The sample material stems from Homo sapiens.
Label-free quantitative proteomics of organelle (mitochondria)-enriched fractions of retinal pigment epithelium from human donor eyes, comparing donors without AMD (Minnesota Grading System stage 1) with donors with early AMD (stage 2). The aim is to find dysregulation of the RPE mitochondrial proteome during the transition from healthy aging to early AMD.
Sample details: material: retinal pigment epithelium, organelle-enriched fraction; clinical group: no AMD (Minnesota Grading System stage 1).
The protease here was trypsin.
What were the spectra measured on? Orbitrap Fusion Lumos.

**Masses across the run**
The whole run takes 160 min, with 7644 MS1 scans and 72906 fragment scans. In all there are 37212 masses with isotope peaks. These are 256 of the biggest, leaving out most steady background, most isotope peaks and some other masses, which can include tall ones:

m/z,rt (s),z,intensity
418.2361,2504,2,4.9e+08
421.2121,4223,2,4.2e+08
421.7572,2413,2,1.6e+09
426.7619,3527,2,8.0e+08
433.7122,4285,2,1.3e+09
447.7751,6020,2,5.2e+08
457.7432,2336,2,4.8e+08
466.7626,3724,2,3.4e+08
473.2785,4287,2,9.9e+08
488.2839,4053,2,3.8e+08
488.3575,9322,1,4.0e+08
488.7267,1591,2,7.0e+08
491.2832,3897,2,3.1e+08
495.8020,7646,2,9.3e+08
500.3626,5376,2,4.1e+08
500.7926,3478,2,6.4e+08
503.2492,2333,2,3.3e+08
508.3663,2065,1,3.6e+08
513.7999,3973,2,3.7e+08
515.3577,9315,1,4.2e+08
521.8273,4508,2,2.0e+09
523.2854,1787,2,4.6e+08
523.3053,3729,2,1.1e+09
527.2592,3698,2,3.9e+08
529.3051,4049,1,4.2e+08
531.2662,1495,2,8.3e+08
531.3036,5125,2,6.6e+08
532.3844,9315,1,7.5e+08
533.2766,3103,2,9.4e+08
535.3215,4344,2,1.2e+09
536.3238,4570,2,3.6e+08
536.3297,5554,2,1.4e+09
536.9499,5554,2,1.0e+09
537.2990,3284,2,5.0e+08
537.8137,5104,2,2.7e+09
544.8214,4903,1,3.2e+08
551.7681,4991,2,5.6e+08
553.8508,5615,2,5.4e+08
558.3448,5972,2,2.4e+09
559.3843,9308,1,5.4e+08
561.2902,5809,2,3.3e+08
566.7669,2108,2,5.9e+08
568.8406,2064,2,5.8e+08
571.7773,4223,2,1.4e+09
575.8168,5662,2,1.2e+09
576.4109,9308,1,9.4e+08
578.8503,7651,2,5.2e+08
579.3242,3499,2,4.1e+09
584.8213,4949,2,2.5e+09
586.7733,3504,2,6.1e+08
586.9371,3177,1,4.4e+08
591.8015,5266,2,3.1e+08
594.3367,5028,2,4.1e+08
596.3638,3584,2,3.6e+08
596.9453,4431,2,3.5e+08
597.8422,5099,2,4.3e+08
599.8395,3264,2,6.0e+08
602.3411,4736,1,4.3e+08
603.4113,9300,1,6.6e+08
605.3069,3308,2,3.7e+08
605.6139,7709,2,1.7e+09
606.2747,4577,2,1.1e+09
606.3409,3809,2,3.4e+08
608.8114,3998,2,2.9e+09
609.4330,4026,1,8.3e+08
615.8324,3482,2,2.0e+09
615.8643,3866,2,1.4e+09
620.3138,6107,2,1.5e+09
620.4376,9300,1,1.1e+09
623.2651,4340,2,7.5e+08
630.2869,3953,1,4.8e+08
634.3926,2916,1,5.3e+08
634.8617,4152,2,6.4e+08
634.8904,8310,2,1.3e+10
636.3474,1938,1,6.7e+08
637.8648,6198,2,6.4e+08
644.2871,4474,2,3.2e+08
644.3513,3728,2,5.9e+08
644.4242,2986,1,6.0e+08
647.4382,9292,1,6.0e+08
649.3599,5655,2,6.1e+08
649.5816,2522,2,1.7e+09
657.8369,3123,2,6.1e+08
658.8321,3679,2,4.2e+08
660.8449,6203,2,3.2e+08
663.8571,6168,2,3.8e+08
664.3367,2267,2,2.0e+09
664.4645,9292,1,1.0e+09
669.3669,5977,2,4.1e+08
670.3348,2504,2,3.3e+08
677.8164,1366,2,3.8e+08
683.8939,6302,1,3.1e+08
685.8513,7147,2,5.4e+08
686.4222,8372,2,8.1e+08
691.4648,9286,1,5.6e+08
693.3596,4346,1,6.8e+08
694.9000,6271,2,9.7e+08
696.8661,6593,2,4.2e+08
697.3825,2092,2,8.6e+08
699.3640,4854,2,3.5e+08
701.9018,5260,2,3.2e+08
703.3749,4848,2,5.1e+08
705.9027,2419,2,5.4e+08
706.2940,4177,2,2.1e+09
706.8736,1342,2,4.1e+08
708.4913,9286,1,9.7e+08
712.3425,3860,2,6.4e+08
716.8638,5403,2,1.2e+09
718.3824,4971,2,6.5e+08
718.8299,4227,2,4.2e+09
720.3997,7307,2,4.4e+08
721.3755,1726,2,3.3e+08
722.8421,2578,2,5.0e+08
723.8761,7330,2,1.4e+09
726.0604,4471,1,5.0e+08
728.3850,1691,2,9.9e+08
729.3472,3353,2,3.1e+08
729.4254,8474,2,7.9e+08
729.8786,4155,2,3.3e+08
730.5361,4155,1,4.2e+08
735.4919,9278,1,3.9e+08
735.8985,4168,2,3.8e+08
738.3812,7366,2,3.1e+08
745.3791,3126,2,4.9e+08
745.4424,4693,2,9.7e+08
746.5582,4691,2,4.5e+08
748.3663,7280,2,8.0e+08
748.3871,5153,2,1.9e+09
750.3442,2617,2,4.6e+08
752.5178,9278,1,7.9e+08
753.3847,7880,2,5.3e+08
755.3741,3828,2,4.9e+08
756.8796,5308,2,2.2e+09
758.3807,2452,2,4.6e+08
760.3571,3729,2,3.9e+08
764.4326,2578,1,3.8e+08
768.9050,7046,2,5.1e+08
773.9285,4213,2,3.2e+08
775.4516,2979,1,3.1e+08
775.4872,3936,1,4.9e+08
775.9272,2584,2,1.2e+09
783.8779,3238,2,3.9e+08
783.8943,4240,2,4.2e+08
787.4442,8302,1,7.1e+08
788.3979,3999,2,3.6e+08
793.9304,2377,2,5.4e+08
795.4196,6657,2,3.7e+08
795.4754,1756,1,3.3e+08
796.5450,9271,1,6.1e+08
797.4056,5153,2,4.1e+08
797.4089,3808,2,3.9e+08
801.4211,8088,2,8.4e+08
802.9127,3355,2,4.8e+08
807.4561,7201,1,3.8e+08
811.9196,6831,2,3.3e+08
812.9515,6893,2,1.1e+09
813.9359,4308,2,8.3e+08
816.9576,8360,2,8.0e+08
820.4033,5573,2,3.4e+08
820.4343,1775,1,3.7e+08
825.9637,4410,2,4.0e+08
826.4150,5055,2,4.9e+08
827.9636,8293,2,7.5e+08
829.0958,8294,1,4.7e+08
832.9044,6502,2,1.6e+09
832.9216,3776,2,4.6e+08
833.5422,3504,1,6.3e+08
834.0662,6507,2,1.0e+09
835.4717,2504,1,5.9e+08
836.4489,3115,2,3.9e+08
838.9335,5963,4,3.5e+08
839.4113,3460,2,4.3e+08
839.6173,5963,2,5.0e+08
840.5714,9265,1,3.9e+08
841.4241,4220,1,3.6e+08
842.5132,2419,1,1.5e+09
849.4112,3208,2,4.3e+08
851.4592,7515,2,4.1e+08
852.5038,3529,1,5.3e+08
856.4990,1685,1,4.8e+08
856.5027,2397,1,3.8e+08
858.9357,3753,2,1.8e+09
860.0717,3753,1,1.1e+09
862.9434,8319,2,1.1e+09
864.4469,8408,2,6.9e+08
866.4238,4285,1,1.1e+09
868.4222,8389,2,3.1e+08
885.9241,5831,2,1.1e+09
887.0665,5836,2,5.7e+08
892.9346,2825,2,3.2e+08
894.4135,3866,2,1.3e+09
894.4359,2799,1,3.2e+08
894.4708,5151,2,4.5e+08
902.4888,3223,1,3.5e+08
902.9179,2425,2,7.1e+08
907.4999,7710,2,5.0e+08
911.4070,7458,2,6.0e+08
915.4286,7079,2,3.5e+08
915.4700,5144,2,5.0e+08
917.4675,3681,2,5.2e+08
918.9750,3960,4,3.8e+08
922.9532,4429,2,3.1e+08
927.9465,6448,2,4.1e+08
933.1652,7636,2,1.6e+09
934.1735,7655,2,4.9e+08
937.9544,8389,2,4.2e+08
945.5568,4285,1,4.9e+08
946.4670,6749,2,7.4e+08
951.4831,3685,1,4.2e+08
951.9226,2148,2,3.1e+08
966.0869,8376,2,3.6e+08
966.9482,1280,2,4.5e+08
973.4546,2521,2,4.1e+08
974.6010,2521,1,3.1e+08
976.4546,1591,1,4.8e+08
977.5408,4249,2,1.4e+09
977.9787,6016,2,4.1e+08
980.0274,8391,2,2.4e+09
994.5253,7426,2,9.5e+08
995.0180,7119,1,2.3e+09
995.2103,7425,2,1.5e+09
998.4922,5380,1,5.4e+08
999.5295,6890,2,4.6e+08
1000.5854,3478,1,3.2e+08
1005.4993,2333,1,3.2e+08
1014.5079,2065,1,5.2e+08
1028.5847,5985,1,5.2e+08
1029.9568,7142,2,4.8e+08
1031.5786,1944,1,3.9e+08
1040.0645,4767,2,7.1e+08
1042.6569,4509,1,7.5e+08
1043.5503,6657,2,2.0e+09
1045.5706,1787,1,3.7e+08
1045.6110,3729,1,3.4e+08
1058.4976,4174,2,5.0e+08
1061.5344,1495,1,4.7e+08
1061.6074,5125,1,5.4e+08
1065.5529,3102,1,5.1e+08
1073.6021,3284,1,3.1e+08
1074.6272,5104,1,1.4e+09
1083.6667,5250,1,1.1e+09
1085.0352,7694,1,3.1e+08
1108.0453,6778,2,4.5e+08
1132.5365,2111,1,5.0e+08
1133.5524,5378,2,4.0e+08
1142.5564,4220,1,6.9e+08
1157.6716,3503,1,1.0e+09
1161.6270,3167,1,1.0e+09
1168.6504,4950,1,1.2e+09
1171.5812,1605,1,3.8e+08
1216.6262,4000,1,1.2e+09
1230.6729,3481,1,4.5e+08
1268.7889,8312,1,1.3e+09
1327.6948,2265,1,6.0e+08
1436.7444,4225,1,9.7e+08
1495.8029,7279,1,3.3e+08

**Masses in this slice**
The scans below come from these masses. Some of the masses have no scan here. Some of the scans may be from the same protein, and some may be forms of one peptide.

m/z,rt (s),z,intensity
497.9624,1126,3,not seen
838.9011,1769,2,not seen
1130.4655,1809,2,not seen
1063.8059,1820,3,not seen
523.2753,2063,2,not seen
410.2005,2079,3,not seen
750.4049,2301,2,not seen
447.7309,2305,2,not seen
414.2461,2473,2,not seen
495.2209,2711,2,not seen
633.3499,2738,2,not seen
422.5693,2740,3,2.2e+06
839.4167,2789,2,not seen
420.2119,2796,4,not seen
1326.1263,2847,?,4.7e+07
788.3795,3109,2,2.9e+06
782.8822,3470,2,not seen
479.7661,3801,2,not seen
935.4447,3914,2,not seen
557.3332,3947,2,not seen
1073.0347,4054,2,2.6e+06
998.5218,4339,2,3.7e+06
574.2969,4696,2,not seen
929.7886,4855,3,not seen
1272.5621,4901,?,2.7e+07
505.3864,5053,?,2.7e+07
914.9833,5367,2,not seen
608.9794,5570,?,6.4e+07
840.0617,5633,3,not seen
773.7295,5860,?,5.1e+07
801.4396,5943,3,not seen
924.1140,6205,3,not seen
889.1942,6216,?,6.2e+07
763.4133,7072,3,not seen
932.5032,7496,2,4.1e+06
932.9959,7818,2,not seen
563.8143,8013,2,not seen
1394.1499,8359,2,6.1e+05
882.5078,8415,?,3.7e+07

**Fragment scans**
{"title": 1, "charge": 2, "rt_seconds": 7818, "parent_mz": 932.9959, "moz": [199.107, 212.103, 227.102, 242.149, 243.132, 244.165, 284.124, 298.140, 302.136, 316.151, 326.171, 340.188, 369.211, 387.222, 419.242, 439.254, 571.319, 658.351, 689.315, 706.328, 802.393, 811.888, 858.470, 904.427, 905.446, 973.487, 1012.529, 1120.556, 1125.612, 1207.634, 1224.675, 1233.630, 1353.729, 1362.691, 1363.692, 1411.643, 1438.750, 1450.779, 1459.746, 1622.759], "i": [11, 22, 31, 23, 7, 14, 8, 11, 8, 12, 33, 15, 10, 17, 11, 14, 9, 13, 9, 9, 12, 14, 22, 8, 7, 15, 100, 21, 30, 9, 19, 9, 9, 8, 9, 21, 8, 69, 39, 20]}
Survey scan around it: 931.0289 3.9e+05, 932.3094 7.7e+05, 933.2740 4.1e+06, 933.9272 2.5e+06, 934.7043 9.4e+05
Peaks accounted for:
244.165  y2 +PK
689.315  y6
802.393  y7 +L
1012.529  y9 +PI
1125.612  y10 +L
1224.675  y11 +V
1353.729  y12 +E
1450.779  y13 +P
302.136  b3 +VN[Deamidated]S
284.124  b3-H2O
298.140  N[Deamidated]SL-H2O internal
316.151  N[Deamidated]SL internal
326.171  PEV internal
340.188  LPE internal
439.254  LPEV internal
Call: VN[Deamidated]SLPEVLPILNSDEPK
Confidence: near certain
Alternative assignments: nothing close
Protein: Integrin alpha-6 (ITGA6, P23229)

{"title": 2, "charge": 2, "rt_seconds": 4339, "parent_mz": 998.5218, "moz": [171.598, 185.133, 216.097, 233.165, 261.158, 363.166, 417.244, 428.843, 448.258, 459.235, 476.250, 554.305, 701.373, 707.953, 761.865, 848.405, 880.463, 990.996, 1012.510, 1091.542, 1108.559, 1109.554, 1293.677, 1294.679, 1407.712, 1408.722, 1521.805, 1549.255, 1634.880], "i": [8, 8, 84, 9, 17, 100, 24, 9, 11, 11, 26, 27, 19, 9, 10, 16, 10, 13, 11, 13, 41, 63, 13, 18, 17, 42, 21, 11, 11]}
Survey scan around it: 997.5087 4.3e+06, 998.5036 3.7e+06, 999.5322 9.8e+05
Peaks accounted for:
261.158  y2 +NK
417.244  y4 +GV
554.305  y5 +H
701.373  y6 +F
1108.559  y9 +PFY
1293.677  y11 +GK
1407.712  y12 +N
216.097  b2 +SQ
363.166  b3 +F
476.250  b4 +L
1091.542  y9-NH3
448.258  a4
1294.679  y11 isotope
Call: SQFLINGKPFYFHGVNK
Confidence: near certain
Alternative assignments: nothing close
Protein: Beta-glucuronidase (GUSB, P08236)

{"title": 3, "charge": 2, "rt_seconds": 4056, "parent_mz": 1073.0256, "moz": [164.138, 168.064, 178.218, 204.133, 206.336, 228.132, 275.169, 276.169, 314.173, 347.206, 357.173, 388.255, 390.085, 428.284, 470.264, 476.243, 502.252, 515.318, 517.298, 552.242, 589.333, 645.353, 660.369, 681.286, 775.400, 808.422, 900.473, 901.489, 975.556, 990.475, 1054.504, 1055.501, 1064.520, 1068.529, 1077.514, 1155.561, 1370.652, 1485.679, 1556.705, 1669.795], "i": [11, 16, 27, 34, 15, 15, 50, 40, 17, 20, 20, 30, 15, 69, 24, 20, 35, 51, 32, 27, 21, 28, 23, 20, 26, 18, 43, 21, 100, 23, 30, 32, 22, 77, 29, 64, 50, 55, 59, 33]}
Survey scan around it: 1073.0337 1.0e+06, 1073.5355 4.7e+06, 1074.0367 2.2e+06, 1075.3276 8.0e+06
Peaks accounted for:
204.133  y2 +GK
275.169  y3 +A
388.255  y4 +L
517.298  y5 +E
645.353  y6 +Q
808.422  y7 +Y
1068.529  y9 +PY
1155.561  y10 +S
1370.652  y12 +SQ
1485.679  y13 +D
1556.705  y14 +A
1669.795  y15 +L
276.169  b2 +FK
347.206  b3 +A
476.243  b4 +E
589.333  b5 +L
660.369  b6 +A
775.400  b7 +D
990.475  b9 +SQ
1077.514  b10 +S
1064.520  parent-NH3 2+
552.242  PYYQ internal
681.286  PYYQE internal
Call: FKAELADSQSPYYQELAGK
Confidence: near certain
Alternative assignments: nothing close
Protein: Interphotoreceptor matrix proteoglycan 1 (IMPG1, Q17R60)

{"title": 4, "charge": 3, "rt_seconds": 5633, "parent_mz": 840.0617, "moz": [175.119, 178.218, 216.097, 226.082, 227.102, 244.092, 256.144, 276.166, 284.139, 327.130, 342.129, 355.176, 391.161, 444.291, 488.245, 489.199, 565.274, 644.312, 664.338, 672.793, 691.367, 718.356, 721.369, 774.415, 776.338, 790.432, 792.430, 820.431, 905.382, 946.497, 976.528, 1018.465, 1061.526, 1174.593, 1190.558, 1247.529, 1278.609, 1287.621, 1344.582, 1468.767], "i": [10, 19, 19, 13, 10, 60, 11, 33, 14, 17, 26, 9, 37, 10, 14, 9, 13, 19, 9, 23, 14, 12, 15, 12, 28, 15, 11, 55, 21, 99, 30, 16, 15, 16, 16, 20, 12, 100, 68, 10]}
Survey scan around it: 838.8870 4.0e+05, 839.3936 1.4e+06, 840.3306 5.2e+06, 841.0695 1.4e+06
Peaks accounted for:
175.119  y1 +R
276.166  y2 +T
488.245  y4 +PD
776.338  y7 +GC[Carbamidomethyl]A
905.382  y8 +E
1018.465  y9 +L
1247.529  y12 +GGD
1344.582  y13 +P
672.793  y13 2+
565.274  b6
664.338  b7 +V
721.369  b8 +G
820.431  b9 +V
1174.593  b12 +PWA
792.430  a9
327.130  PGGD internal
355.176  PWA internal
Call: EGAHGLVGVPWAPGGDLEGC[Carbamidomethyl]APDTR
Confidence: near certain
Alternative assignments: nothing close
Protein: E3 ubiquitin-protein ligase RNF149 (RNF149, Q8NC42)
Probable co-eluting peptide: NEFPEDPEFEAVVR (2+, m/z 839.39): b2 244.092, b3 391.161, y4 444.291, y8 946.497, y9 1061.526, y11 1287.621

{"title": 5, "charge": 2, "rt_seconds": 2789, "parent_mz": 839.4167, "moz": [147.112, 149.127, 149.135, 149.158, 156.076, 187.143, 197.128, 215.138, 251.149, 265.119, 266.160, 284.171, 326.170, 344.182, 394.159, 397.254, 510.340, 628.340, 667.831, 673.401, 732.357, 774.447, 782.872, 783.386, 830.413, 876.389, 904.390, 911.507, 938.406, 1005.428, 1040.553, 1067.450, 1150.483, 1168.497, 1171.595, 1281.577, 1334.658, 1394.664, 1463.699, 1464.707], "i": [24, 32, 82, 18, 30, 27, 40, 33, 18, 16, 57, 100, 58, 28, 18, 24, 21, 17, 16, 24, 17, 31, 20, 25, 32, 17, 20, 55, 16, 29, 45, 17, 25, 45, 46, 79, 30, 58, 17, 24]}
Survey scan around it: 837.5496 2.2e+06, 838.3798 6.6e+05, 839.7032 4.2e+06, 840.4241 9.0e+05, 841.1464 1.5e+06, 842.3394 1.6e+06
Peaks accounted for:
147.112  y1 +K
284.171  y2 +H
397.254  y3 +I
510.340  y4 +L
673.401  y5 +Y
774.447  y6 +T
911.507  y7 +H
1040.553  y8 +E
1171.595  y9 +M
1334.658  y10 +Y
667.831  y10 2+
1463.699  y11 +E
732.357  y11 2+
782.872  y12 2+ +T
215.138  b2 +LT
344.182  b3 +E
904.390  b7
1005.428  b8 +T
1168.497  b9 +Y
1281.577  b10 +L
1394.664  b11 +I
266.160  y2-H2O
197.128  b2-H2O
326.170  b3-H2O
1150.483  b9-H2O
187.143  a2
876.389  a7
830.413  parent-H2O 2+
251.149  IH internal
265.119  TY internal
394.159  TEY internal
1464.707  y11 isotope
Call: LTEYMEHTYLIHK
Confidence: near certain
Alternative assignments: nothing close
Protein: Oxysterol-binding protein-related protein 1 (OSBPL1A, Q9BXW6)

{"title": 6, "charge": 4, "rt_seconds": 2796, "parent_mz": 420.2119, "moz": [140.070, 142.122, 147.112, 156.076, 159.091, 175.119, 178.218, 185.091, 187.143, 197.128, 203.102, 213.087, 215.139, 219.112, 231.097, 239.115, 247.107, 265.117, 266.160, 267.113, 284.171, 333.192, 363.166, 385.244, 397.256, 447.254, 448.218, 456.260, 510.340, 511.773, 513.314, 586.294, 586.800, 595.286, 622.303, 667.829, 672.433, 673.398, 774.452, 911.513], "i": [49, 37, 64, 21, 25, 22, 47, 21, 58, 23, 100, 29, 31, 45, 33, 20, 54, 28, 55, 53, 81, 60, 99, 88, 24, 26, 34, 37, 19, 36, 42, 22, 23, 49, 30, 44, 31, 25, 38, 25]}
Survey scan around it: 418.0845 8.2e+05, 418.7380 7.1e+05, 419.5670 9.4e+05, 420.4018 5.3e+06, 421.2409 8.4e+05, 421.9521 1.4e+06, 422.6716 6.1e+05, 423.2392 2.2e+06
The same neutral mass as scan 5, in a different charge state and at about the same time. Recurring here: that scan's y1, y2, y3, y4, y5, y6, y7 and y10 2+.
Peaks accounted for:
147.112  y1 +K
284.171  y2 +H
397.256  y3 +I
510.340  y4 +L
673.398  y5 +Y
774.452  y6 +T
911.513  y7 +H
456.260  y7 2+
586.294  y9 2+ +ME
667.829  y10 2+ +Y
215.139  b2 +LT
266.160  y2-H2O
447.254  y7-H2O 2+
511.773  y8-H2O 2+
197.128  b2-H2O
187.143  a2
586.800  y9 2+ isotope
Call: LTEYMEHTYLIHK
Confidence: near certain
Alternative assignments: nothing close
Protein: Oxysterol-binding protein-related protein 1 (OSBPL1A, Q9BXW6)

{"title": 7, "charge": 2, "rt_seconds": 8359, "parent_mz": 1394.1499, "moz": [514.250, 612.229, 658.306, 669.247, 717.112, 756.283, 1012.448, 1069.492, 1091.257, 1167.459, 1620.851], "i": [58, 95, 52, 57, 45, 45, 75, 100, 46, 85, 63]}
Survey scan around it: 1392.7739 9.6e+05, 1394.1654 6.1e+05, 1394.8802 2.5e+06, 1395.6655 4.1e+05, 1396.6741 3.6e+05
Peaks accounted for:
612.229  y5
669.247  y6 +G
756.283  y7 +S
1167.459  y12
1620.851  b14
514.250  y5-H3PO4
658.306  y7-H3PO4
Call: FLKPLIDTEFSSIEGPGAESGPIDST[Phospho]
Confidence: toss-up
Alternative assignments: FLKPLIDTEFSSIEGPGAESGPIDS[Phospho]T (long shot)
Same sequence; the site is what is uncertain.
Protein: Cyclic nucleotide-gated channel alpha-1 (CNGA1, P29973), if the peptide is right

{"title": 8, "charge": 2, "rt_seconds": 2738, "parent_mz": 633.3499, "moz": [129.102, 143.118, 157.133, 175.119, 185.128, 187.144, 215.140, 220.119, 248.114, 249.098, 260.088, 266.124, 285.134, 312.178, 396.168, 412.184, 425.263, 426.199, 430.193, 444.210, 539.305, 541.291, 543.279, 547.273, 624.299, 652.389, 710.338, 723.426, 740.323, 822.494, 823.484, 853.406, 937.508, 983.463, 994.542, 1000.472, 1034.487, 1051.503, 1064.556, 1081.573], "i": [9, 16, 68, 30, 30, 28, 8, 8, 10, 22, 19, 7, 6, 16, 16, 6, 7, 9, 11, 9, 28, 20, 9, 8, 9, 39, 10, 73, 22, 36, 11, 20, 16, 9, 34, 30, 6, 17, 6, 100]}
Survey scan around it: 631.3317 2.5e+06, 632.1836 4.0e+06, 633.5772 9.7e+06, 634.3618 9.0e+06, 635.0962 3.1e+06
Peaks accounted for:
175.119  y1 +R
312.178  y2 +H
425.263  y3 +I
539.305  y4 +N
652.389  y5 +L
723.426  y6 +A
822.494  y7 +V
994.542  y9 +GD
1081.573  y10 +S
541.291  y10 2+
185.128  b2 +AL
444.210  b5 +SGD
543.279  b6 +V
1064.556  y10-NH3
426.199  b5-H2O
157.133  a2
260.088  SGD internal
Call: ALSGDVALNIHR
Confidence: near certain
Alternative assignments: nothing close
Protein: Peroxisomal acyl-coenzyme A oxidase 2 (ACOX2, Q99424)

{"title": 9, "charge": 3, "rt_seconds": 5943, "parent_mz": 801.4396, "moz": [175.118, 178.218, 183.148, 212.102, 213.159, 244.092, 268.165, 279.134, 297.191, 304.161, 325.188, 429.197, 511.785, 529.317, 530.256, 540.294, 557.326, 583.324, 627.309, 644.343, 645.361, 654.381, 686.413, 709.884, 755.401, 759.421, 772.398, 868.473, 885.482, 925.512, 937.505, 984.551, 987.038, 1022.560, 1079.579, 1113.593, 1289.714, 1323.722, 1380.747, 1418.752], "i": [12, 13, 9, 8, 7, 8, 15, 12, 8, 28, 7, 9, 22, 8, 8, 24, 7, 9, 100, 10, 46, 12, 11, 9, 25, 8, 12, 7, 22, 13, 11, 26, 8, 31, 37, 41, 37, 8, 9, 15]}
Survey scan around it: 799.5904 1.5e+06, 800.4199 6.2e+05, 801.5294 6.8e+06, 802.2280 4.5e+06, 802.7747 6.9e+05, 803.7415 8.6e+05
Peaks accounted for:
175.118  y1 +R
304.161  y2 +E
530.256  y4 +PE
627.309  y5 +P
755.401  y6 +K
925.512  y8 +GL
1022.560  y9 +P
511.785  y9 2+
1079.579  y10 +G
540.294  y10 2+
1289.714  y12 +PL
645.361  y12 2+
1418.752  y13 +E
709.884  y13 2+
759.421  y14 2+ +V
937.505  y17 2+ +DQL
987.038  y18 2+ +V
529.317  b5
644.343  b6 +D
772.398  b7 +Q
885.482  b8 +L
984.551  b9 +V
1113.593  b10 +E
1323.722  b12 +PL
1380.747  b13 +G
212.102  GPG internal
213.159  LV internal
244.092  DQ internal
268.165  PLG internal
325.188  LGPG internal
Call: KMGLVDQLVEPLGPGLKPPEER
Confidence: near certain
Alternative assignments: nothing close
Protein: Trifunctional enzyme subunit alpha, mitochondrial (HADHA, P40939)

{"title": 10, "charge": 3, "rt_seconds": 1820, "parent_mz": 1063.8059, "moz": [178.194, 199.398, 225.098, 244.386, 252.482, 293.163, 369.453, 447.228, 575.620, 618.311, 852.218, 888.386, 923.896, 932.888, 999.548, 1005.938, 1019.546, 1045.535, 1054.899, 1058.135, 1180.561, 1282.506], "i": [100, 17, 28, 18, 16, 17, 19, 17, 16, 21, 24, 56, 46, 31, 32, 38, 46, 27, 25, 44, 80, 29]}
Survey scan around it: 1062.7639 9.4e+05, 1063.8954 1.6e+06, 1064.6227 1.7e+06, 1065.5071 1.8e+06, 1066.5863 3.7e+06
Peaks accounted for:
618.311  y6
1180.561  y11
225.098  b2 +HS
1045.535  b9
888.386  b15 2+
923.896  b16 2+ +A
1058.135  parent-NH3 3+
Call: HSLEGHLRDENNEEDAYPDNVHAAAEEK
Confidence: toss-up
Alternative assignments: nothing close
Protein: Cationic amino acid transporter 2 (SLC7A2, P52569), if the peptide is right

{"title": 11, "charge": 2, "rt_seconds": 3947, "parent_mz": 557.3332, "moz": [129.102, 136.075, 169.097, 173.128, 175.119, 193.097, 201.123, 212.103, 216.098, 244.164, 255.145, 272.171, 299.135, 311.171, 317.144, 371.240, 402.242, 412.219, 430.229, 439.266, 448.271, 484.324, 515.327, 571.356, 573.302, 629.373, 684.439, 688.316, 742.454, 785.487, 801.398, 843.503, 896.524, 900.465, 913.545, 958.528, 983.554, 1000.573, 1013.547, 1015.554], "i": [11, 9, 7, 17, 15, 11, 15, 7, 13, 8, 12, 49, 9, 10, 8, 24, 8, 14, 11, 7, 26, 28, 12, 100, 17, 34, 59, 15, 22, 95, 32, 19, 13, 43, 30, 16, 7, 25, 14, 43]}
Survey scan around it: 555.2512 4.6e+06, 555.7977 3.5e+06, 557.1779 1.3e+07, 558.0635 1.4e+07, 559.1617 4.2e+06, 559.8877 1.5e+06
Peaks accounted for:
175.119  y1 +R
272.171  y2 +P
371.240  y3 +V
484.324  y4 +L
571.356  y5 +S
684.439  y6 +L
785.487  y7 +T
913.545  y8 +Q
1000.573  y9 +S
201.123  b2 +LS
430.229  b4 +QT
255.145  y2-NH3
896.524  y8-NH3
448.271  y8-H2O 2+
983.554  y9-NH3
311.171  b3-H2O
412.219  b4-H2O
173.128  a2
216.098  SQ internal
299.135  SQT-H2O internal
317.144  SQT internal
Call: LSQTLSLVPR
Confidence: near certain
Alternative assignments: nothing close
Protein: Galactosylgalactosylxylosylprotein 3-beta-glucuronosyltransferase 3 (B3GAT3, O94766)
Probable co-eluting peptide: VGDTLNLNLR (2+, m/z 557.81): y3 402.242, y4 515.327, y5 629.373, y6 742.454, y7 843.503, y8 958.528, y9 1015.554

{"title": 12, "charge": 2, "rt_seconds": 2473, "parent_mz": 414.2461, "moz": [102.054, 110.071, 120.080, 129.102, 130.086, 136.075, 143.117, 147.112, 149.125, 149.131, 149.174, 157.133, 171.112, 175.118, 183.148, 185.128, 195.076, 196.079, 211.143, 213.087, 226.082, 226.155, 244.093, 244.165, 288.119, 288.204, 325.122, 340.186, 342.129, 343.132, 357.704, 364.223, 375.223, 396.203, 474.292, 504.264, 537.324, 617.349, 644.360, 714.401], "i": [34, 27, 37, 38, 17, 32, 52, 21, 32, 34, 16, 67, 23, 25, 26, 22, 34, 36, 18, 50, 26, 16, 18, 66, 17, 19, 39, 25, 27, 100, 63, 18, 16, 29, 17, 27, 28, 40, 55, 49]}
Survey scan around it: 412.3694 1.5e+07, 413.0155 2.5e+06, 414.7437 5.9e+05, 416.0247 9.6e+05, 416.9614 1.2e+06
Peaks accounted for:
147.112  y1 +K
375.223  y3 +VE
504.264  y4 +E
617.349  y5 +L
714.401  y6 +P
357.704  y6 2+
211.143  b2 +LP
129.102  y1-H2O
130.086  y1-NH3
183.148  a2
340.186  PLE internal
102.054  immonium E
Call: LPLEVEK
Confidence: near certain
Alternative assignments: nothing close
Protein: Krev interaction trapped protein 1 (KRIT1, O00522)

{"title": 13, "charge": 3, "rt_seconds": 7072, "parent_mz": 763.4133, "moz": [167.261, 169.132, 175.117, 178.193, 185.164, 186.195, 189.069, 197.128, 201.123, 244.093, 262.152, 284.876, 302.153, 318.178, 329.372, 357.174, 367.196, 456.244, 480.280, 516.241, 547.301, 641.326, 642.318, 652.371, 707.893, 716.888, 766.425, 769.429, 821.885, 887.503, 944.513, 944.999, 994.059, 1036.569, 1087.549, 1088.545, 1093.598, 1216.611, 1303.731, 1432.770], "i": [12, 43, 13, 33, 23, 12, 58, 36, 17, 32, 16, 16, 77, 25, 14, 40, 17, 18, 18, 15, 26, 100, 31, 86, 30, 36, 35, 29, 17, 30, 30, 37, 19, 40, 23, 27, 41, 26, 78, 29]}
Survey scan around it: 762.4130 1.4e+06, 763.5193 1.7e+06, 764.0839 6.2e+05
Peaks accounted for:
175.117  y1 +R
318.178  y2 +E[Methyl]
641.326  y5 +PPE
769.429  y6 +K
1036.569  y9 +PGL
1093.598  y10 +G
547.301  y10 2+
1303.731  y12 +PL
652.371  y12 2+
1432.770  y13 +E
716.888  y13 2+
766.425  y14 2+ +V
944.513  y17 2+ +DQL
994.059  y18 2+ +V
189.069  b2 +MG
302.153  b3 +L
516.241  b5 +VD
707.893  y13-H2O 2+
244.093  DQ internal
357.174  DQL internal
456.244  LVDQ internal
Call: MGLVDQLVEPLGPGLKPPEE[Methyl]R
Confidence: likely
Alternative assignments: MGLVDQLVEPLGPGLKPPE[Methyl]ER (long shot)
Same sequence; the site is what is uncertain.
Protein: Trifunctional enzyme subunit alpha, mitochondrial (HADHA, P40939)

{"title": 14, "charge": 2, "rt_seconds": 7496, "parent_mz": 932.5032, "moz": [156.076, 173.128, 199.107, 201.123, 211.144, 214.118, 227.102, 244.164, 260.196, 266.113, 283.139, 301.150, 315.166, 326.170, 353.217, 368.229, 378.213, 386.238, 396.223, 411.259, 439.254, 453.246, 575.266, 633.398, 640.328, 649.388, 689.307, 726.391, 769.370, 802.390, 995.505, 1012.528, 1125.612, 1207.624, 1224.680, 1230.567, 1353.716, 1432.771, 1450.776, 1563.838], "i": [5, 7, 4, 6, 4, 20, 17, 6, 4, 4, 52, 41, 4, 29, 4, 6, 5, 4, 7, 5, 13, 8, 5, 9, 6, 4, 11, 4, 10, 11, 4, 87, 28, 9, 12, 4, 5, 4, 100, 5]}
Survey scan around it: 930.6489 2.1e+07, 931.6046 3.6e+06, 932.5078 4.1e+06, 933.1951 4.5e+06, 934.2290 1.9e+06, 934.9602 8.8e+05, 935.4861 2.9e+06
Against scan 1, the neutral mass is about 0.99 Da lighter. Shared peaks include that scan's y2, y6, y7, y9, y10, y11, y12 and y13. Moved by the same mass: scan 1's b3 to 301.150.
Peaks accounted for:
244.164  y2 +PK
575.266  y5 +SDE
689.307  y6 +N
802.390  y7 +L
1012.528  y9 +PI
1125.612  y10 +L
1224.680  y11 +V
1353.716  y12 +E
1450.776  y13 +P
214.118  b2 +VN
301.150  b3 +S
640.328  b6 +LPE
995.505  y9-NH3
1432.771  y13-H2O
283.139  b3-H2O
396.223  b4-H2O
173.128  SL-CO internal
199.107  PE-CO internal
201.123  SL internal
211.144  LP internal
227.102  PE internal
315.166  NSL internal
326.170  PEV internal
439.254  LPEV internal
649.388  PEVLPI internal
Call: VNSLPEVLPILNSDEPK
Confidence: near certain
Alternative assignments: nothing close
Protein: Integrin alpha-6 (ITGA6, P23229)

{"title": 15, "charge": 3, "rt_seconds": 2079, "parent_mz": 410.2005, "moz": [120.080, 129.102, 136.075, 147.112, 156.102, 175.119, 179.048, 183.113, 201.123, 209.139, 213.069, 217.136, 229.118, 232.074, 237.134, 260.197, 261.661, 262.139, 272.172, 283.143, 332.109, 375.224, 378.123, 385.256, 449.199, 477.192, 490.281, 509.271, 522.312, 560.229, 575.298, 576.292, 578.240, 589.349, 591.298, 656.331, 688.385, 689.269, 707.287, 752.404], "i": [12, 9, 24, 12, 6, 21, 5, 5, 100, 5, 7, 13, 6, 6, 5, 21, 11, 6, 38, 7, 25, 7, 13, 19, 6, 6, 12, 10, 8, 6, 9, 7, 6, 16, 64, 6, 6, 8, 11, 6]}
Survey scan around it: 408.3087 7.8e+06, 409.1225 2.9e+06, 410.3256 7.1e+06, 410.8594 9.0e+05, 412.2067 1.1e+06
Peaks accounted for:
175.119  y1 +R
272.172  y2 +P
385.256  y3 +I
522.312  y4 +H
261.661  y4 2+
752.404  y6 +TE
378.123  b3 +C[Pyro-carbamidomethyl]PH
477.192  b4 +V
578.240  b5 +T
707.287  b6 +E
560.229  b5-H2O
689.269  b6-H2O
213.069  a2
449.199  a4
Call: C[Pyro-carbamidomethyl]PHVTEHIPR
Confidence: likely
Alternative assignments: nothing close
Protein: Lanosterol synthase (LSS, P48449), if the peptide is right

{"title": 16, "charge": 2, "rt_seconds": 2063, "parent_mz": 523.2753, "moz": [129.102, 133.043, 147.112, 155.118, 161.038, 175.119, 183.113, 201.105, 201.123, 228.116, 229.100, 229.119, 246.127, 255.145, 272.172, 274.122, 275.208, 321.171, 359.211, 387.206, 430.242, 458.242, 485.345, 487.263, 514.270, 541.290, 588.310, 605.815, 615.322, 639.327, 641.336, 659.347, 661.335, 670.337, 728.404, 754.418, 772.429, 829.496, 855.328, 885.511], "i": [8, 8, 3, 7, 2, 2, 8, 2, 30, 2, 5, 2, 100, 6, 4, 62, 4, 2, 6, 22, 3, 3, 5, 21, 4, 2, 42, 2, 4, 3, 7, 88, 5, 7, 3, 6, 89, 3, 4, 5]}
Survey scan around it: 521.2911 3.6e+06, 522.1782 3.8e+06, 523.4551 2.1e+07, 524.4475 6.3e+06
Peaks accounted for:
175.119  y1 +R
272.172  y2 +P
430.242  y4 +GT
487.263  y5 +G
588.310  y6 +T
659.347  y7 +A
772.429  y8 +I
885.511  y9 +L
274.122  b2 +C[Carbamidomethyl]L
387.206  b3 +I
458.242  b4 +A
255.145  y2-NH3
641.336  y7-H2O
321.171  y7-H2O 2+
754.418  y8-H2O
133.043  a1
246.127  a2
359.211  a3
514.270  parent-H2O 2+
Call: C[Carbamidomethyl]LIATGGTPR
Confidence: near certain
Alternative assignments: nothing close
Protein: Apoptosis-inducing factor 1, mitochondrial (AIFM1, O95831)

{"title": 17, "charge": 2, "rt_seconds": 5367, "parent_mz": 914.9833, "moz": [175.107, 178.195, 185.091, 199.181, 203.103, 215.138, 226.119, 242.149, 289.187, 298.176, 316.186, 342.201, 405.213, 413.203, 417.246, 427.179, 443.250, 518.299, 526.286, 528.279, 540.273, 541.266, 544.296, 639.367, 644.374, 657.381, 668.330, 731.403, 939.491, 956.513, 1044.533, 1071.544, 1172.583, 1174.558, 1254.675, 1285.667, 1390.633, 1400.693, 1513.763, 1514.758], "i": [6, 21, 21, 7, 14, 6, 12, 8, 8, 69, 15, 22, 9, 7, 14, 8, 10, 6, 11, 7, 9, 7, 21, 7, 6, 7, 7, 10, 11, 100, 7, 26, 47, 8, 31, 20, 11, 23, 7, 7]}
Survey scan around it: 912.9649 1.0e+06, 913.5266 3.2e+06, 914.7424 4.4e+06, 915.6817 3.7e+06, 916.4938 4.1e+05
Peaks accounted for:
289.187  y3 +AAK
417.246  y4 +Q
644.374  y6 +VQ
731.403  y7 +S
956.513  y9 +PQ
1071.544  y10 +D
1172.583  y11 +T
1285.667  y12 +I
1400.693  y13 +D
1513.763  y14 +L
203.103  b2 +TT
316.186  b3 +L
544.296  b5 +LD
657.381  b6 +I
528.279  y5-NH3
939.491  y9-NH3
185.091  b2-H2O
298.176  b3-H2O
526.286  b5-H2O
639.367  b6-H2O
175.107  a2
215.138  TL internal
226.119  PQ internal
342.201  LLD internal
443.250  TLLD internal
540.273  PQSVQ internal
1514.758  y14 isotope
Call: TTLLDITDPQSVQQAAK
Confidence: near certain
Alternative assignments: nothing close
Protein: Retinol dehydrogenase 5 (RDH5, Q92781)

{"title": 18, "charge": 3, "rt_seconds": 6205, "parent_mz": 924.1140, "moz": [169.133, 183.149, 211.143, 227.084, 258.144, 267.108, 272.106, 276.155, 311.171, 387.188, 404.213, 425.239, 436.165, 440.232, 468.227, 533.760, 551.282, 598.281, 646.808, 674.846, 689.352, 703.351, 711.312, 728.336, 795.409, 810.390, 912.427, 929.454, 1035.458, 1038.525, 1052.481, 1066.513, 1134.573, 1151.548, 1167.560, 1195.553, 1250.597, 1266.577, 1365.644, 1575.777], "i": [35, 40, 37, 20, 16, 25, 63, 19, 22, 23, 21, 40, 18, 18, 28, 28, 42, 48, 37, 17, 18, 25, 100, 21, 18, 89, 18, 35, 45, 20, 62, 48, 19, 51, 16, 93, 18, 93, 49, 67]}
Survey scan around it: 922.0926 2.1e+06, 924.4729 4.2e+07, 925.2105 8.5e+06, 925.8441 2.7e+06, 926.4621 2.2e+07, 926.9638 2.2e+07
Peaks accounted for:
276.155  y2 +EK
404.213  y3 +Q
551.282  y4 +F
711.312  y5 +C[Carbamidomethyl]
1052.481  y8 +QNV
1151.548  y9 +V
1266.577  y10 +D
1365.644  y11 +V
1575.777  y13 +PL
272.106  b2 +C[Pyro-carbamidomethyl]K
468.227  b4 +PV
929.454  b8
1066.513  b9 +H
533.760  b9 2+
1195.553  b10 +E
598.281  b10 2+
646.808  b11 2+ +P
703.351  b12 2+ +L
258.144  y2-H2O
387.188  y3-NH3
1035.458  y8-NH3
912.427  b8-NH3
440.232  a4
1038.525  a9
1167.560  a10
183.149  PL-CO internal
211.143  PL internal
267.108  HE internal
311.171  PVN internal
425.239  PLVD internal
436.165  C[Carbamidomethyl]FQ internal
Call: C[Pyro-carbamidomethyl]KPVNTFVHEPLVDVQNVC[Carbamidomethyl]FQEK
Confidence: likely
Alternative assignments: nothing close
Protein: Ribonuclease pancreatic (RNASE1, P07998), if the peptide is right

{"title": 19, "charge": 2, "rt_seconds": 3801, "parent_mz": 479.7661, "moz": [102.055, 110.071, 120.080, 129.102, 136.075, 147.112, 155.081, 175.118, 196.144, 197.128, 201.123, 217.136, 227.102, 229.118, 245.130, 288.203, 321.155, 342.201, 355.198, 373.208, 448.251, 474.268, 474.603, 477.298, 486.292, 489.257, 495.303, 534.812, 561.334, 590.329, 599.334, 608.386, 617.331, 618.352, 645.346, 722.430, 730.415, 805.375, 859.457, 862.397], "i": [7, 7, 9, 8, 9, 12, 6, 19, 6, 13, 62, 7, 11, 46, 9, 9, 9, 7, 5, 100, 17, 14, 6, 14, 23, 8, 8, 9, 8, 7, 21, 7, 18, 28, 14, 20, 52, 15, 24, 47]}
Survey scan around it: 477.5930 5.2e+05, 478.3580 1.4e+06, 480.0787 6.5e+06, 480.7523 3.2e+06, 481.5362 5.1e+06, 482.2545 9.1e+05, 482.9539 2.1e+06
Peaks accounted for:
147.112  y1 +K
373.208  y3 +PE
486.292  y4 +L
617.331  y5 +M
730.415  y6 +L
859.457  y7 +E
229.118  b2 +VE
342.201  b3 +L
129.102  y1-H2O
355.198  y3-H2O
201.123  a2
217.136  LM-CO internal
227.102  PE internal
245.130  LM internal
102.055  immonium E
Call: VELMLPEK
Confidence: near certain
Alternative assignments: nothing close
Protein: Mitochondrial pyruvate carrier 2 (MPC2, O95563)

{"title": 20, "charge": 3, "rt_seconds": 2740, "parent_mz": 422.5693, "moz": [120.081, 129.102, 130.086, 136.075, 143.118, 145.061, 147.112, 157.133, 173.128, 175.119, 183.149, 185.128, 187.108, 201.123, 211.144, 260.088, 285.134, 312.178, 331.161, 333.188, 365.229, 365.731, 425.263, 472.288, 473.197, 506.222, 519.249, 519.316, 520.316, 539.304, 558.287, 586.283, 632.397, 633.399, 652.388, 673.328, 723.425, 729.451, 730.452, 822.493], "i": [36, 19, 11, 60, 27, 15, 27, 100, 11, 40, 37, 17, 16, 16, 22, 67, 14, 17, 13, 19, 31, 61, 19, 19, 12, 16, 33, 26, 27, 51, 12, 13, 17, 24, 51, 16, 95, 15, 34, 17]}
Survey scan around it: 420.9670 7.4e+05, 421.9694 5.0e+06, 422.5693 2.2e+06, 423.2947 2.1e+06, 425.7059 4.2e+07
Same neutral mass as scan 8, at another charge and at about the same time. Shared peaks include scan 8's b2, y1, y2, y3, y4, y5, y6 and y7.
Peaks accounted for:
175.119  y1 +R
312.178  y2 +H
425.263  y3 +I
539.304  y4 +N
652.388  y5 +L
723.425  y6 +A
822.493  y7 +V
185.128  b2 +AL
157.133  a2
260.088  SGD internal
Call: ALSGDVALNIHR
Confidence: near certain
Alternative assignments: nothing close
Protein: Peroxisomal acyl-coenzyme A oxidase 2 (ACOX2, Q99424)
Probable co-eluting peptide: FHMGLYGETGR (3+, m/z 423.20): b2 285.134, y3 333.188, b4 473.197, y5 519.249, b5 586.283

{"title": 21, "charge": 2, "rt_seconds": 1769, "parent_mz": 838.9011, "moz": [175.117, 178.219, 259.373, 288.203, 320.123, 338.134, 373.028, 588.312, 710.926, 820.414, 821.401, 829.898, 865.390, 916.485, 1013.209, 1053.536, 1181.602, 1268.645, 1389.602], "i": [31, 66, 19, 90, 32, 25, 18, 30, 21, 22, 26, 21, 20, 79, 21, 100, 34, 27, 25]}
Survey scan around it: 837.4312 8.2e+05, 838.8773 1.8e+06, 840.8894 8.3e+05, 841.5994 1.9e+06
Peaks accounted for:
175.117  y1 +R
288.203  y2 +L
588.312  y5 +GQD
916.485  y8 +SQL
1053.536  y9 +H
1181.602  y10 +Q
1268.645  y11 +S
338.134  b3 +SSY
1389.602  b13
320.123  b3-H2O
829.898  parent-H2O 2+
Call: SSYASQHSQLGQDLR
Confidence: near certain
Alternative assignments: nothing close
Protein: Plakophilin-4 (PKP4, Q99569)

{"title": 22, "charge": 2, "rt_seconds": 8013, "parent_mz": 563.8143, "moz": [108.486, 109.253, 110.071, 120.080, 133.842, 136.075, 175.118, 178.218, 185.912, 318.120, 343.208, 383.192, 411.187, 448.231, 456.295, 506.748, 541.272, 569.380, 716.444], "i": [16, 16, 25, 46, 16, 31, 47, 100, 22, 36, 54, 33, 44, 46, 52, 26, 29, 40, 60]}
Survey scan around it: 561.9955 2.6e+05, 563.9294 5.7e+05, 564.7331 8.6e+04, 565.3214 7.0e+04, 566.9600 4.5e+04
Peaks accounted for:
175.118  y1 +R
343.208  y3 +PA
456.295  y4 +L
569.380  y5 +L
716.444  y6 +F
411.187  b4
383.192  a4
120.080  immonium F
Call: [Gln->pyro-Glu]-QGEIFLLPAR
Confidence: near certain
Alternative assignments: nothing close
Protein: 3-hydroxyanthranilate 3,4-dioxygenase (HAAO, P46952)

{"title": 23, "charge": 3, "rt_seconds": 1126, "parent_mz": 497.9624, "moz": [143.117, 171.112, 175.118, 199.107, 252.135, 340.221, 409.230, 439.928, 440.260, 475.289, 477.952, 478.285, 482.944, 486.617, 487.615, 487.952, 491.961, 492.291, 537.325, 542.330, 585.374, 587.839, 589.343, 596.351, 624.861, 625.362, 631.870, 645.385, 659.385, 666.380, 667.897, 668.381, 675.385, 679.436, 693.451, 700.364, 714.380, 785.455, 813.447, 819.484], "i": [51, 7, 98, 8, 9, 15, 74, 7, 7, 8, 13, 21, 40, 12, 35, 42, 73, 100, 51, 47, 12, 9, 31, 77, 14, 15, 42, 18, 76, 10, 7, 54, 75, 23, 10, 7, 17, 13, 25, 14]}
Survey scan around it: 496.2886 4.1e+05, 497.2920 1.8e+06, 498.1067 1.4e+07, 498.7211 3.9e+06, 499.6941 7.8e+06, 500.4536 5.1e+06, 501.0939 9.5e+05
Peaks accounted for:
175.118  y1 +R
596.351  y10 2+
659.385  b12 2+
587.839  y10-NH3 2+
491.961  parent-H2O 3+
492.291  parent-NH3 3+
Call: TAKPKPTKKAEHR
Confidence: toss-up
Alternative assignments: nothing close
Protein: Triadin (TRDN, Q13061), if the peptide is right

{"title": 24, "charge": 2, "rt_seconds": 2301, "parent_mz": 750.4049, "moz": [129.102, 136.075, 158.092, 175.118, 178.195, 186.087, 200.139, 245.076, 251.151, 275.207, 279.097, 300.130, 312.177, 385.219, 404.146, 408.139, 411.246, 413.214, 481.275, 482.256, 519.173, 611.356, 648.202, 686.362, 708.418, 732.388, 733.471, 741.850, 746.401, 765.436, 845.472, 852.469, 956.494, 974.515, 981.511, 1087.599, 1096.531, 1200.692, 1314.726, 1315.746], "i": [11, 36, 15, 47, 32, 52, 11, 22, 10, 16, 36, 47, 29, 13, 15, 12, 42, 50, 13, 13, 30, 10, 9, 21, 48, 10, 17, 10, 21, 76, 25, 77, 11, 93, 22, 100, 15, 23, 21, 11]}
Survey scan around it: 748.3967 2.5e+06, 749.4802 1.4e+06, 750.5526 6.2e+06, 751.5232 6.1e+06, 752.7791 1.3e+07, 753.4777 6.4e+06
Peaks accounted for:
275.207  y2 +KK
746.401  y6
845.472  y7 +V
974.515  y8 +E
1087.599  y9 +I
1200.692  y10 +L
1314.726  y11 +N
186.087  b2 +NA
300.130  b3 +N
413.214  b4 +L
129.102  y1-H2O
158.092  a2
385.219  a4
Call: NANLIEVNEEVKK
Confidence: near certain
Alternative assignments: nothing close
Protein: Vacuolar fusion protein CCZ1 homolog (CCZ1, P86791)

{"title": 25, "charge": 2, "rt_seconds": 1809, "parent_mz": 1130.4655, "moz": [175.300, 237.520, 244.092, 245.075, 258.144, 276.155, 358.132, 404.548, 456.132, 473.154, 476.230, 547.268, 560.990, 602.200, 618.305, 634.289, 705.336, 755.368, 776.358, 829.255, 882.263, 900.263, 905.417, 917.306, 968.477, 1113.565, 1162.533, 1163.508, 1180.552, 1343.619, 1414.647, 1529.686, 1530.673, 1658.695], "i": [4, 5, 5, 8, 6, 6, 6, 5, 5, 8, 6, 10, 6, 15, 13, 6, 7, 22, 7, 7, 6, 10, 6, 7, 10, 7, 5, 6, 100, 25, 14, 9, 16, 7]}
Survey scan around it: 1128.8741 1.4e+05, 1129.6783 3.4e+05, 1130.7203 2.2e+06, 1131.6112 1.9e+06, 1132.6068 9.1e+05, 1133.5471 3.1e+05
Peaks accounted for:
276.155  y2 +EK
476.230  y4 +AE
547.268  y5 +A
618.305  y6 +A
755.368  y7 +H
968.477  y9 +NV
1180.552  y11 +PD
1343.619  y12 +Y
1414.647  y13 +A
1529.686  y14 +D
1658.695  y15 +E
245.075  b2 +DE
473.154  b4 +NN
602.200  b5 +E
917.306  b8 +EDA
258.144  y2-H2O
1162.533  y11-H2O
1163.508  y11-NH3
456.132  b4-NH3
829.255  b7-NH3
900.263  b8-NH3
244.092  EN internal
358.132  ENN internal
634.289  PDNVHA internal
Call: DENNEEDAYPDNVHAAAEEK
Confidence: near certain
Alternative assignments: nothing close
Protein: Cationic amino acid transporter 2 (SLC7A2, P52569)

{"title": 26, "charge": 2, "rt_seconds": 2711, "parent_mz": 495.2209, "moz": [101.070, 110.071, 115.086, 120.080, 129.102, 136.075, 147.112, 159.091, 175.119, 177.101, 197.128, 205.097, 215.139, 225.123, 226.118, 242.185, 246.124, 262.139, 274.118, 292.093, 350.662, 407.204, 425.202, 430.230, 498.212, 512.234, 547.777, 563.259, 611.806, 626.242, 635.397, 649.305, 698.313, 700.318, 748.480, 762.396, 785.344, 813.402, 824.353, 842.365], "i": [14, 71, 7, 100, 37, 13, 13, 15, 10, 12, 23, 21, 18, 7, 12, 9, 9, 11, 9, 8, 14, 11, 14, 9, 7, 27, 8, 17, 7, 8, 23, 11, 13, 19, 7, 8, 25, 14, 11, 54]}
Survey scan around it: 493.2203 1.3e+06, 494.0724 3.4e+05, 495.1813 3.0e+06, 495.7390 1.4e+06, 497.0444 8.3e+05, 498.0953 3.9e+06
Peaks accounted for:
147.112  y1 +K
262.139  y2 +D
425.202  y3 +Y
512.234  y4 +S
698.313  y5 +W
785.344  y6 +S
842.365  y7 +G
205.097  b2 +FG
129.102  y1-H2O
824.353  y7-H2O
274.118  b3-H2O
177.101  a2
120.080  immonium F
136.075  immonium Y
159.091  immonium W
Call: FGSWSYDK
Confidence: near certain
Alternative assignments: nothing close
Protein: Neuronal acetylcholine receptor subunit alpha-3 (CHRNA3, P32297)

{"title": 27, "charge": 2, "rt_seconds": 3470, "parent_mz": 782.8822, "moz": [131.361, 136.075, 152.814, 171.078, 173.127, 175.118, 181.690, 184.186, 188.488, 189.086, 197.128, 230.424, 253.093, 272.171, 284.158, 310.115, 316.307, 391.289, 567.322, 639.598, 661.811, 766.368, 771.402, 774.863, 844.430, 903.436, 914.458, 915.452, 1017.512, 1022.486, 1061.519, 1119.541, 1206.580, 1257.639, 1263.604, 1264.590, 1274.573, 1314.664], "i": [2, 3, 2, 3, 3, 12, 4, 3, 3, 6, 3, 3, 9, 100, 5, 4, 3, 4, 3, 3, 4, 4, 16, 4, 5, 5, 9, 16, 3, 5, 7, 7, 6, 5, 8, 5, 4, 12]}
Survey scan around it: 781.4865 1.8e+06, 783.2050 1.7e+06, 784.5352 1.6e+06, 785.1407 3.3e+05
Peaks accounted for:
175.118  y1 +R
272.171  y2 +P
771.402  y7
915.452  y9 +GS
1119.541  y11 +GF
1206.580  y12 +S
1263.604  y13 +G
189.086  b2 +TS
171.078  b2-H2O
284.158  b3-H2O
Call: TSLGSGFGSPSVTDPR
Confidence: near certain
Alternative assignments: nothing close
Protein: Plakophilin-4 (PKP4, Q99569)

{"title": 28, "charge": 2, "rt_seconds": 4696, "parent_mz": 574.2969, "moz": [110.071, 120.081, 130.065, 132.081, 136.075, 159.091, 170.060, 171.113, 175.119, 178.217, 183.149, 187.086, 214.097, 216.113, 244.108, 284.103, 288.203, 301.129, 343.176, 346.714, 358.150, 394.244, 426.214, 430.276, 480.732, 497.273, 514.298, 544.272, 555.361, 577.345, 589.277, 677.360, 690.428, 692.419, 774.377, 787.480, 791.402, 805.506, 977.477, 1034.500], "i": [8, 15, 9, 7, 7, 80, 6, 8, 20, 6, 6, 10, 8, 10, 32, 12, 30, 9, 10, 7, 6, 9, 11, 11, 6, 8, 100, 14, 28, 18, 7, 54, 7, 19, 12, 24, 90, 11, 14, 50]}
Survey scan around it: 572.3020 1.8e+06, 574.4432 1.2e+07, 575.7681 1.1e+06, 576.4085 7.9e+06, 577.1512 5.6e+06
Peaks accounted for:
175.119  y1 +R
288.203  y2 +I
514.298  y4 +PE
677.360  y5 +Y
791.402  y6 +N
977.477  y7 +W
1034.500  y8 +G
171.113  b2 +LG
497.273  y4-NH3
774.377  y6-NH3
480.732  y7-NH3 2+
216.113  GW-CO internal
244.108  GW internal
301.129  WN internal
358.150  GWN internal
136.075  immonium Y
159.091  immonium W
Call: LGWNYPEIR
Confidence: near certain
Alternative assignments: nothing close
Protein: Cyclic nucleotide-gated channel alpha-1 (CNGA1, P29973)

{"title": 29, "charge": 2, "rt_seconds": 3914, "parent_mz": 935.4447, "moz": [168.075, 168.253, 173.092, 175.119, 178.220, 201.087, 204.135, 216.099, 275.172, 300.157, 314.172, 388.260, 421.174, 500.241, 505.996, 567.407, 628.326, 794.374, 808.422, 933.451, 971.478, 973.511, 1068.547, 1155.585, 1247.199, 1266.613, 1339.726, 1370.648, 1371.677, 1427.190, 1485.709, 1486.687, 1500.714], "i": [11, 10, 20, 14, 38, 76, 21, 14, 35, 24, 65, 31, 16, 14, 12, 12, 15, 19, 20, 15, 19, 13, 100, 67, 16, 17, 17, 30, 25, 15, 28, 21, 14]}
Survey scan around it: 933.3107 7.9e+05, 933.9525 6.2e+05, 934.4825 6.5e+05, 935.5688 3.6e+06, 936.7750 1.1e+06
Against scan 3, this peptide measures about 275.16 Da lighter. Recurring here: that scan's y2, y3, y4, y7, y9, y10, y12 and y13. Shifted by that mass: scan 3's b4 to 201.087 (b2 here), b5 to 314.172 (b3 here), b7 to 500.241 (b5 here).
Peaks accounted for:
204.135  y2 +GK
275.172  y3 +A
388.260  y4 +L
808.422  y7 +YQE
971.478  y8 +Y
1068.547  y9 +P
1155.585  y10 +S
1370.648  y12 +SQ
1485.709  y13 +D
201.087  b2 +AE
314.172  b3 +L
500.241  b5 +AD
628.326  y6-NH3
1266.613  y11-NH3
173.092  a2
216.099  SQ internal
300.157  LAD internal
421.174  YQE internal
794.374  PYYQEL internal
Call: AELADSQSPYYQELAGK
Confidence: near certain
Alternative assignments: nothing close
Protein: Interphotoreceptor matrix proteoglycan 1 (IMPG1, Q17R60)

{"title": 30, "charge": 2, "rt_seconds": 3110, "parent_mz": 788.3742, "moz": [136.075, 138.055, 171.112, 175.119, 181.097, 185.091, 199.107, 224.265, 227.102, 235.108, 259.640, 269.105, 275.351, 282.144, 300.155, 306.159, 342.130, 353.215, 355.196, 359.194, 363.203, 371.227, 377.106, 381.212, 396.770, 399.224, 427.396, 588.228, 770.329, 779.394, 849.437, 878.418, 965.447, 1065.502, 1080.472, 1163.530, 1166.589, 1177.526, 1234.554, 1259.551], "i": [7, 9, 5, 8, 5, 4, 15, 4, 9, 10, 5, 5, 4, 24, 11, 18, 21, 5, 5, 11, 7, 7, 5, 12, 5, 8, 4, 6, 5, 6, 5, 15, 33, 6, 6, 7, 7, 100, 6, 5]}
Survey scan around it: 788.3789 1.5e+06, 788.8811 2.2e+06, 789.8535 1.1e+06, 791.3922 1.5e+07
Peaks accounted for:
175.119  y1 +R
878.418  y8
965.447  y9 +S
1080.472  y10 +D
1177.526  y11 +P
199.107  b2 +TP
300.155  b3 +T
399.224  b4 +V
181.097  b2-H2O
282.144  b3-H2O
381.212  b4-H2O
171.112  a2
371.227  a4
185.091  SP internal
136.075  immonium Y
Call: TPTVPDSPGYMGPTR
Confidence: near certain
Alternative assignments: nothing close
Protein: Protein MTSS 2 (MTSS2, Q765P7)

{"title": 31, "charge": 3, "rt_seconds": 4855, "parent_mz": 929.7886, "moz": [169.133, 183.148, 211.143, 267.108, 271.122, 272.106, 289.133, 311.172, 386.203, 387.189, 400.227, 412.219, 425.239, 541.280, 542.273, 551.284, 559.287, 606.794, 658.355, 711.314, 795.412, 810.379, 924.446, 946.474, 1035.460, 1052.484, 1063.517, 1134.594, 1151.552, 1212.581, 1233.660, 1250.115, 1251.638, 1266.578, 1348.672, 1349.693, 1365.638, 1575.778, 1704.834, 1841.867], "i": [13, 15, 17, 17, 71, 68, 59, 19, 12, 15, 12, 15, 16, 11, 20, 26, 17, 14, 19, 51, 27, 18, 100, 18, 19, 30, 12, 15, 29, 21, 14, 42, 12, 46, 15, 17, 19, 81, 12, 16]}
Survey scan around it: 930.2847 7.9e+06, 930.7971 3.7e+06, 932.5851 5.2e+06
Peaks accounted for:
551.284  y4
711.314  y5 +C[Carbamidomethyl]
810.379  y6 +V
1052.484  y8 +QN
1151.552  y9 +V
1266.578  y10 +D
1365.638  y11 +V
1575.778  y13 +PL
1704.834  y14 +E
1841.867  y15 +H
1250.115  y21 2+
289.133  b2 +C[Carbamidomethyl]K
946.474  b8
542.273  b9 2+ +H
1212.581  b10 +E
606.794  b10 2+
386.203  y3-H2O
387.189  y3-NH3
1035.460  y8-NH3
271.122  b2-H2O
272.106  b2-NH3
183.148  PL-CO internal
211.143  PL internal
267.108  HE internal
311.172  PVN internal
412.219  PVNT internal
425.239  PLVD internal
559.287  PVNTF internal
658.355  PVNTFV internal
Call: C[Carbamidomethyl]KPVNTFVHEPLVDVQNVC[Carbamidomethyl]FQEK
Confidence: near certain
Alternative assignments: nothing close
Protein: Ribonuclease pancreatic (RNASE1, P07998)

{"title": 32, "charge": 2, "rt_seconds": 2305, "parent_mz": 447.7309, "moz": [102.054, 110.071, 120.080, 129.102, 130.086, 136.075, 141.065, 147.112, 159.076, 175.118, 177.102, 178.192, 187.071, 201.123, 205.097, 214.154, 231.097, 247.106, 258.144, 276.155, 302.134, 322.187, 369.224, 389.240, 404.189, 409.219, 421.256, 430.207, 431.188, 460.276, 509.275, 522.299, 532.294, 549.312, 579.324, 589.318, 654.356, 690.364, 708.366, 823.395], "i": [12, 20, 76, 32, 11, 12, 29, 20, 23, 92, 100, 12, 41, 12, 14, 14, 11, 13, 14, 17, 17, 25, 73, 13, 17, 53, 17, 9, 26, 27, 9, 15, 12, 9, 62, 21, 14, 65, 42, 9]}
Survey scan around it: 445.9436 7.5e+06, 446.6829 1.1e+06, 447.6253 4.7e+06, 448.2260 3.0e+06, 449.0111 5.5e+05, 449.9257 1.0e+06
Peaks accounted for:
147.112  y1 +K
276.155  y2 +E
389.240  y3 +L
460.276  y4 +A
589.318  y5 +E
690.364  y6 +T
205.097  b2 +GF
129.102  y1-H2O
130.086  y1-NH3
258.144  y2-H2O
177.102  a2
302.134  TEA internal
102.054  immonium E
120.080  immonium F
Call: GFTEALEK
Confidence: near certain
Alternative assignments: nothing close
Protein: Peroxisomal acyl-coenzyme A oxidase 2 (ACOX2, Q99424)

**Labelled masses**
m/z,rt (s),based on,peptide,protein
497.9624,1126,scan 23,TAKPKPTKKAEHR (uncertain),"TRDN, if the peptide is right"
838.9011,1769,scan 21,SSYASQHSQLGQDLR,PKP4
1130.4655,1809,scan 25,DENNEEDAYPDNVHAAAEEK,SLC7A2
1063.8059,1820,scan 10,HSLEGHLRDENNEEDAYPDNVHAAAEEK (uncertain),"SLC7A2, if the peptide is right"
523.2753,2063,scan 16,C[Carbamidomethyl]LIATGGTPR,AIFM1
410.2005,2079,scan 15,C[Pyro-carbamidomethyl]PHVTEHIPR (uncertain),"LSS, if the peptide is right"
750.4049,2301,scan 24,NANLIEVNEEVKK,CCZ1
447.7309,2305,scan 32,GFTEALEK,ACOX2
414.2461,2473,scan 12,LPLEVEK,KRIT1
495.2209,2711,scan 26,FGSWSYDK,CHRNA3
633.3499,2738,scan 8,ALSGDVALNIHR,ACOX2
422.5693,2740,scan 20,ALSGDVALNIHR,ACOX2
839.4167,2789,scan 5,LTEYMEHTYLIHK,OSBPL1A
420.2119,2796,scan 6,LTEYMEHTYLIHK,OSBPL1A
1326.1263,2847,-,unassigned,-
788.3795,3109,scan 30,TPTVPDSPGYMGPTR,MTSS2
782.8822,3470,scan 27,TSLGSGFGSPSVTDPR,PKP4
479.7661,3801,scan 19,VELMLPEK,MPC2
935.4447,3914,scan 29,AELADSQSPYYQELAGK,IMPG1
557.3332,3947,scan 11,LSQTLSLVPR,B3GAT3
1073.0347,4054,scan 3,FKAELADSQSPYYQELAGK,IMPG1
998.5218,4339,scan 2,SQFLINGKPFYFHGVNK,GUSB
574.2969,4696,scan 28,LGWNYPEIR,CNGA1
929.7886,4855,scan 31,C[Carbamidomethyl]KPVNTFVHEPLVDVQNVC[Carbamidomethyl]FQEK,RNASE1
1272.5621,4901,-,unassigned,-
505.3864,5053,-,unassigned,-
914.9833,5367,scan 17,TTLLDITDPQSVQQAAK,RDH5
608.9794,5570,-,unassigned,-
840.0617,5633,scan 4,EGAHGLVGVPWAPGGDLEGC[Carbamidomethyl]APDTR,RNF149
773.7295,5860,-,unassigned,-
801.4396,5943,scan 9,KMGLVDQLVEPLGPGLKPPEER,HADHA
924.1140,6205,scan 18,C[Pyro-carbamidomethyl]KPVNTFVHEPLVDVQNVC[Carbamidomethyl]FQEK (uncertain),"RNASE1, if the peptide is right"
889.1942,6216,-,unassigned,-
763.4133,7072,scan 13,MGLVDQLVEPLGPGLKPPEE[Methyl]R (site uncertain),HADHA
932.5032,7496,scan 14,VNSLPEVLPILNSDEPK,ITGA6
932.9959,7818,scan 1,VN[Deamidated]SLPEVLPILNSDEPK,ITGA6
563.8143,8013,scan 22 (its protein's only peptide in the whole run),[Gln->pyro-Glu]-QGEIFLLPAR,HAAO (rests on one peptide)
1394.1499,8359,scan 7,FLKPLIDTEFSSIEGPGAESGPIDST[Phospho] (only a guess),"CNGA1, if the peptide is right"
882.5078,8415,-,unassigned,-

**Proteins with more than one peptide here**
- Scans 3 and 29: 2 peptides of Interphotoreceptor matrix proteoglycan 1 (IMPG1, Q17R60). These scans cover residues 247-265 of its 797 residues.
- Scans 8, 20 and 32: 2 peptides of Peroxisomal acyl-coenzyme A oxidase 2 (ACOX2, Q99424). These scans cover residues 109-120 and 554-561 of its 681 residues.
- Scans 9 and 13: 2 peptides of Trifunctional enzyme subunit alpha, mitochondrial (HADHA, P40939). These scans cover residues 214-235 of its 763 residues.
- Scans 21 and 27: 2 peptides of Plakophilin-4 (PKP4, Q99569). These scans cover residues 239-254 and 388-402 of its 1192 residues.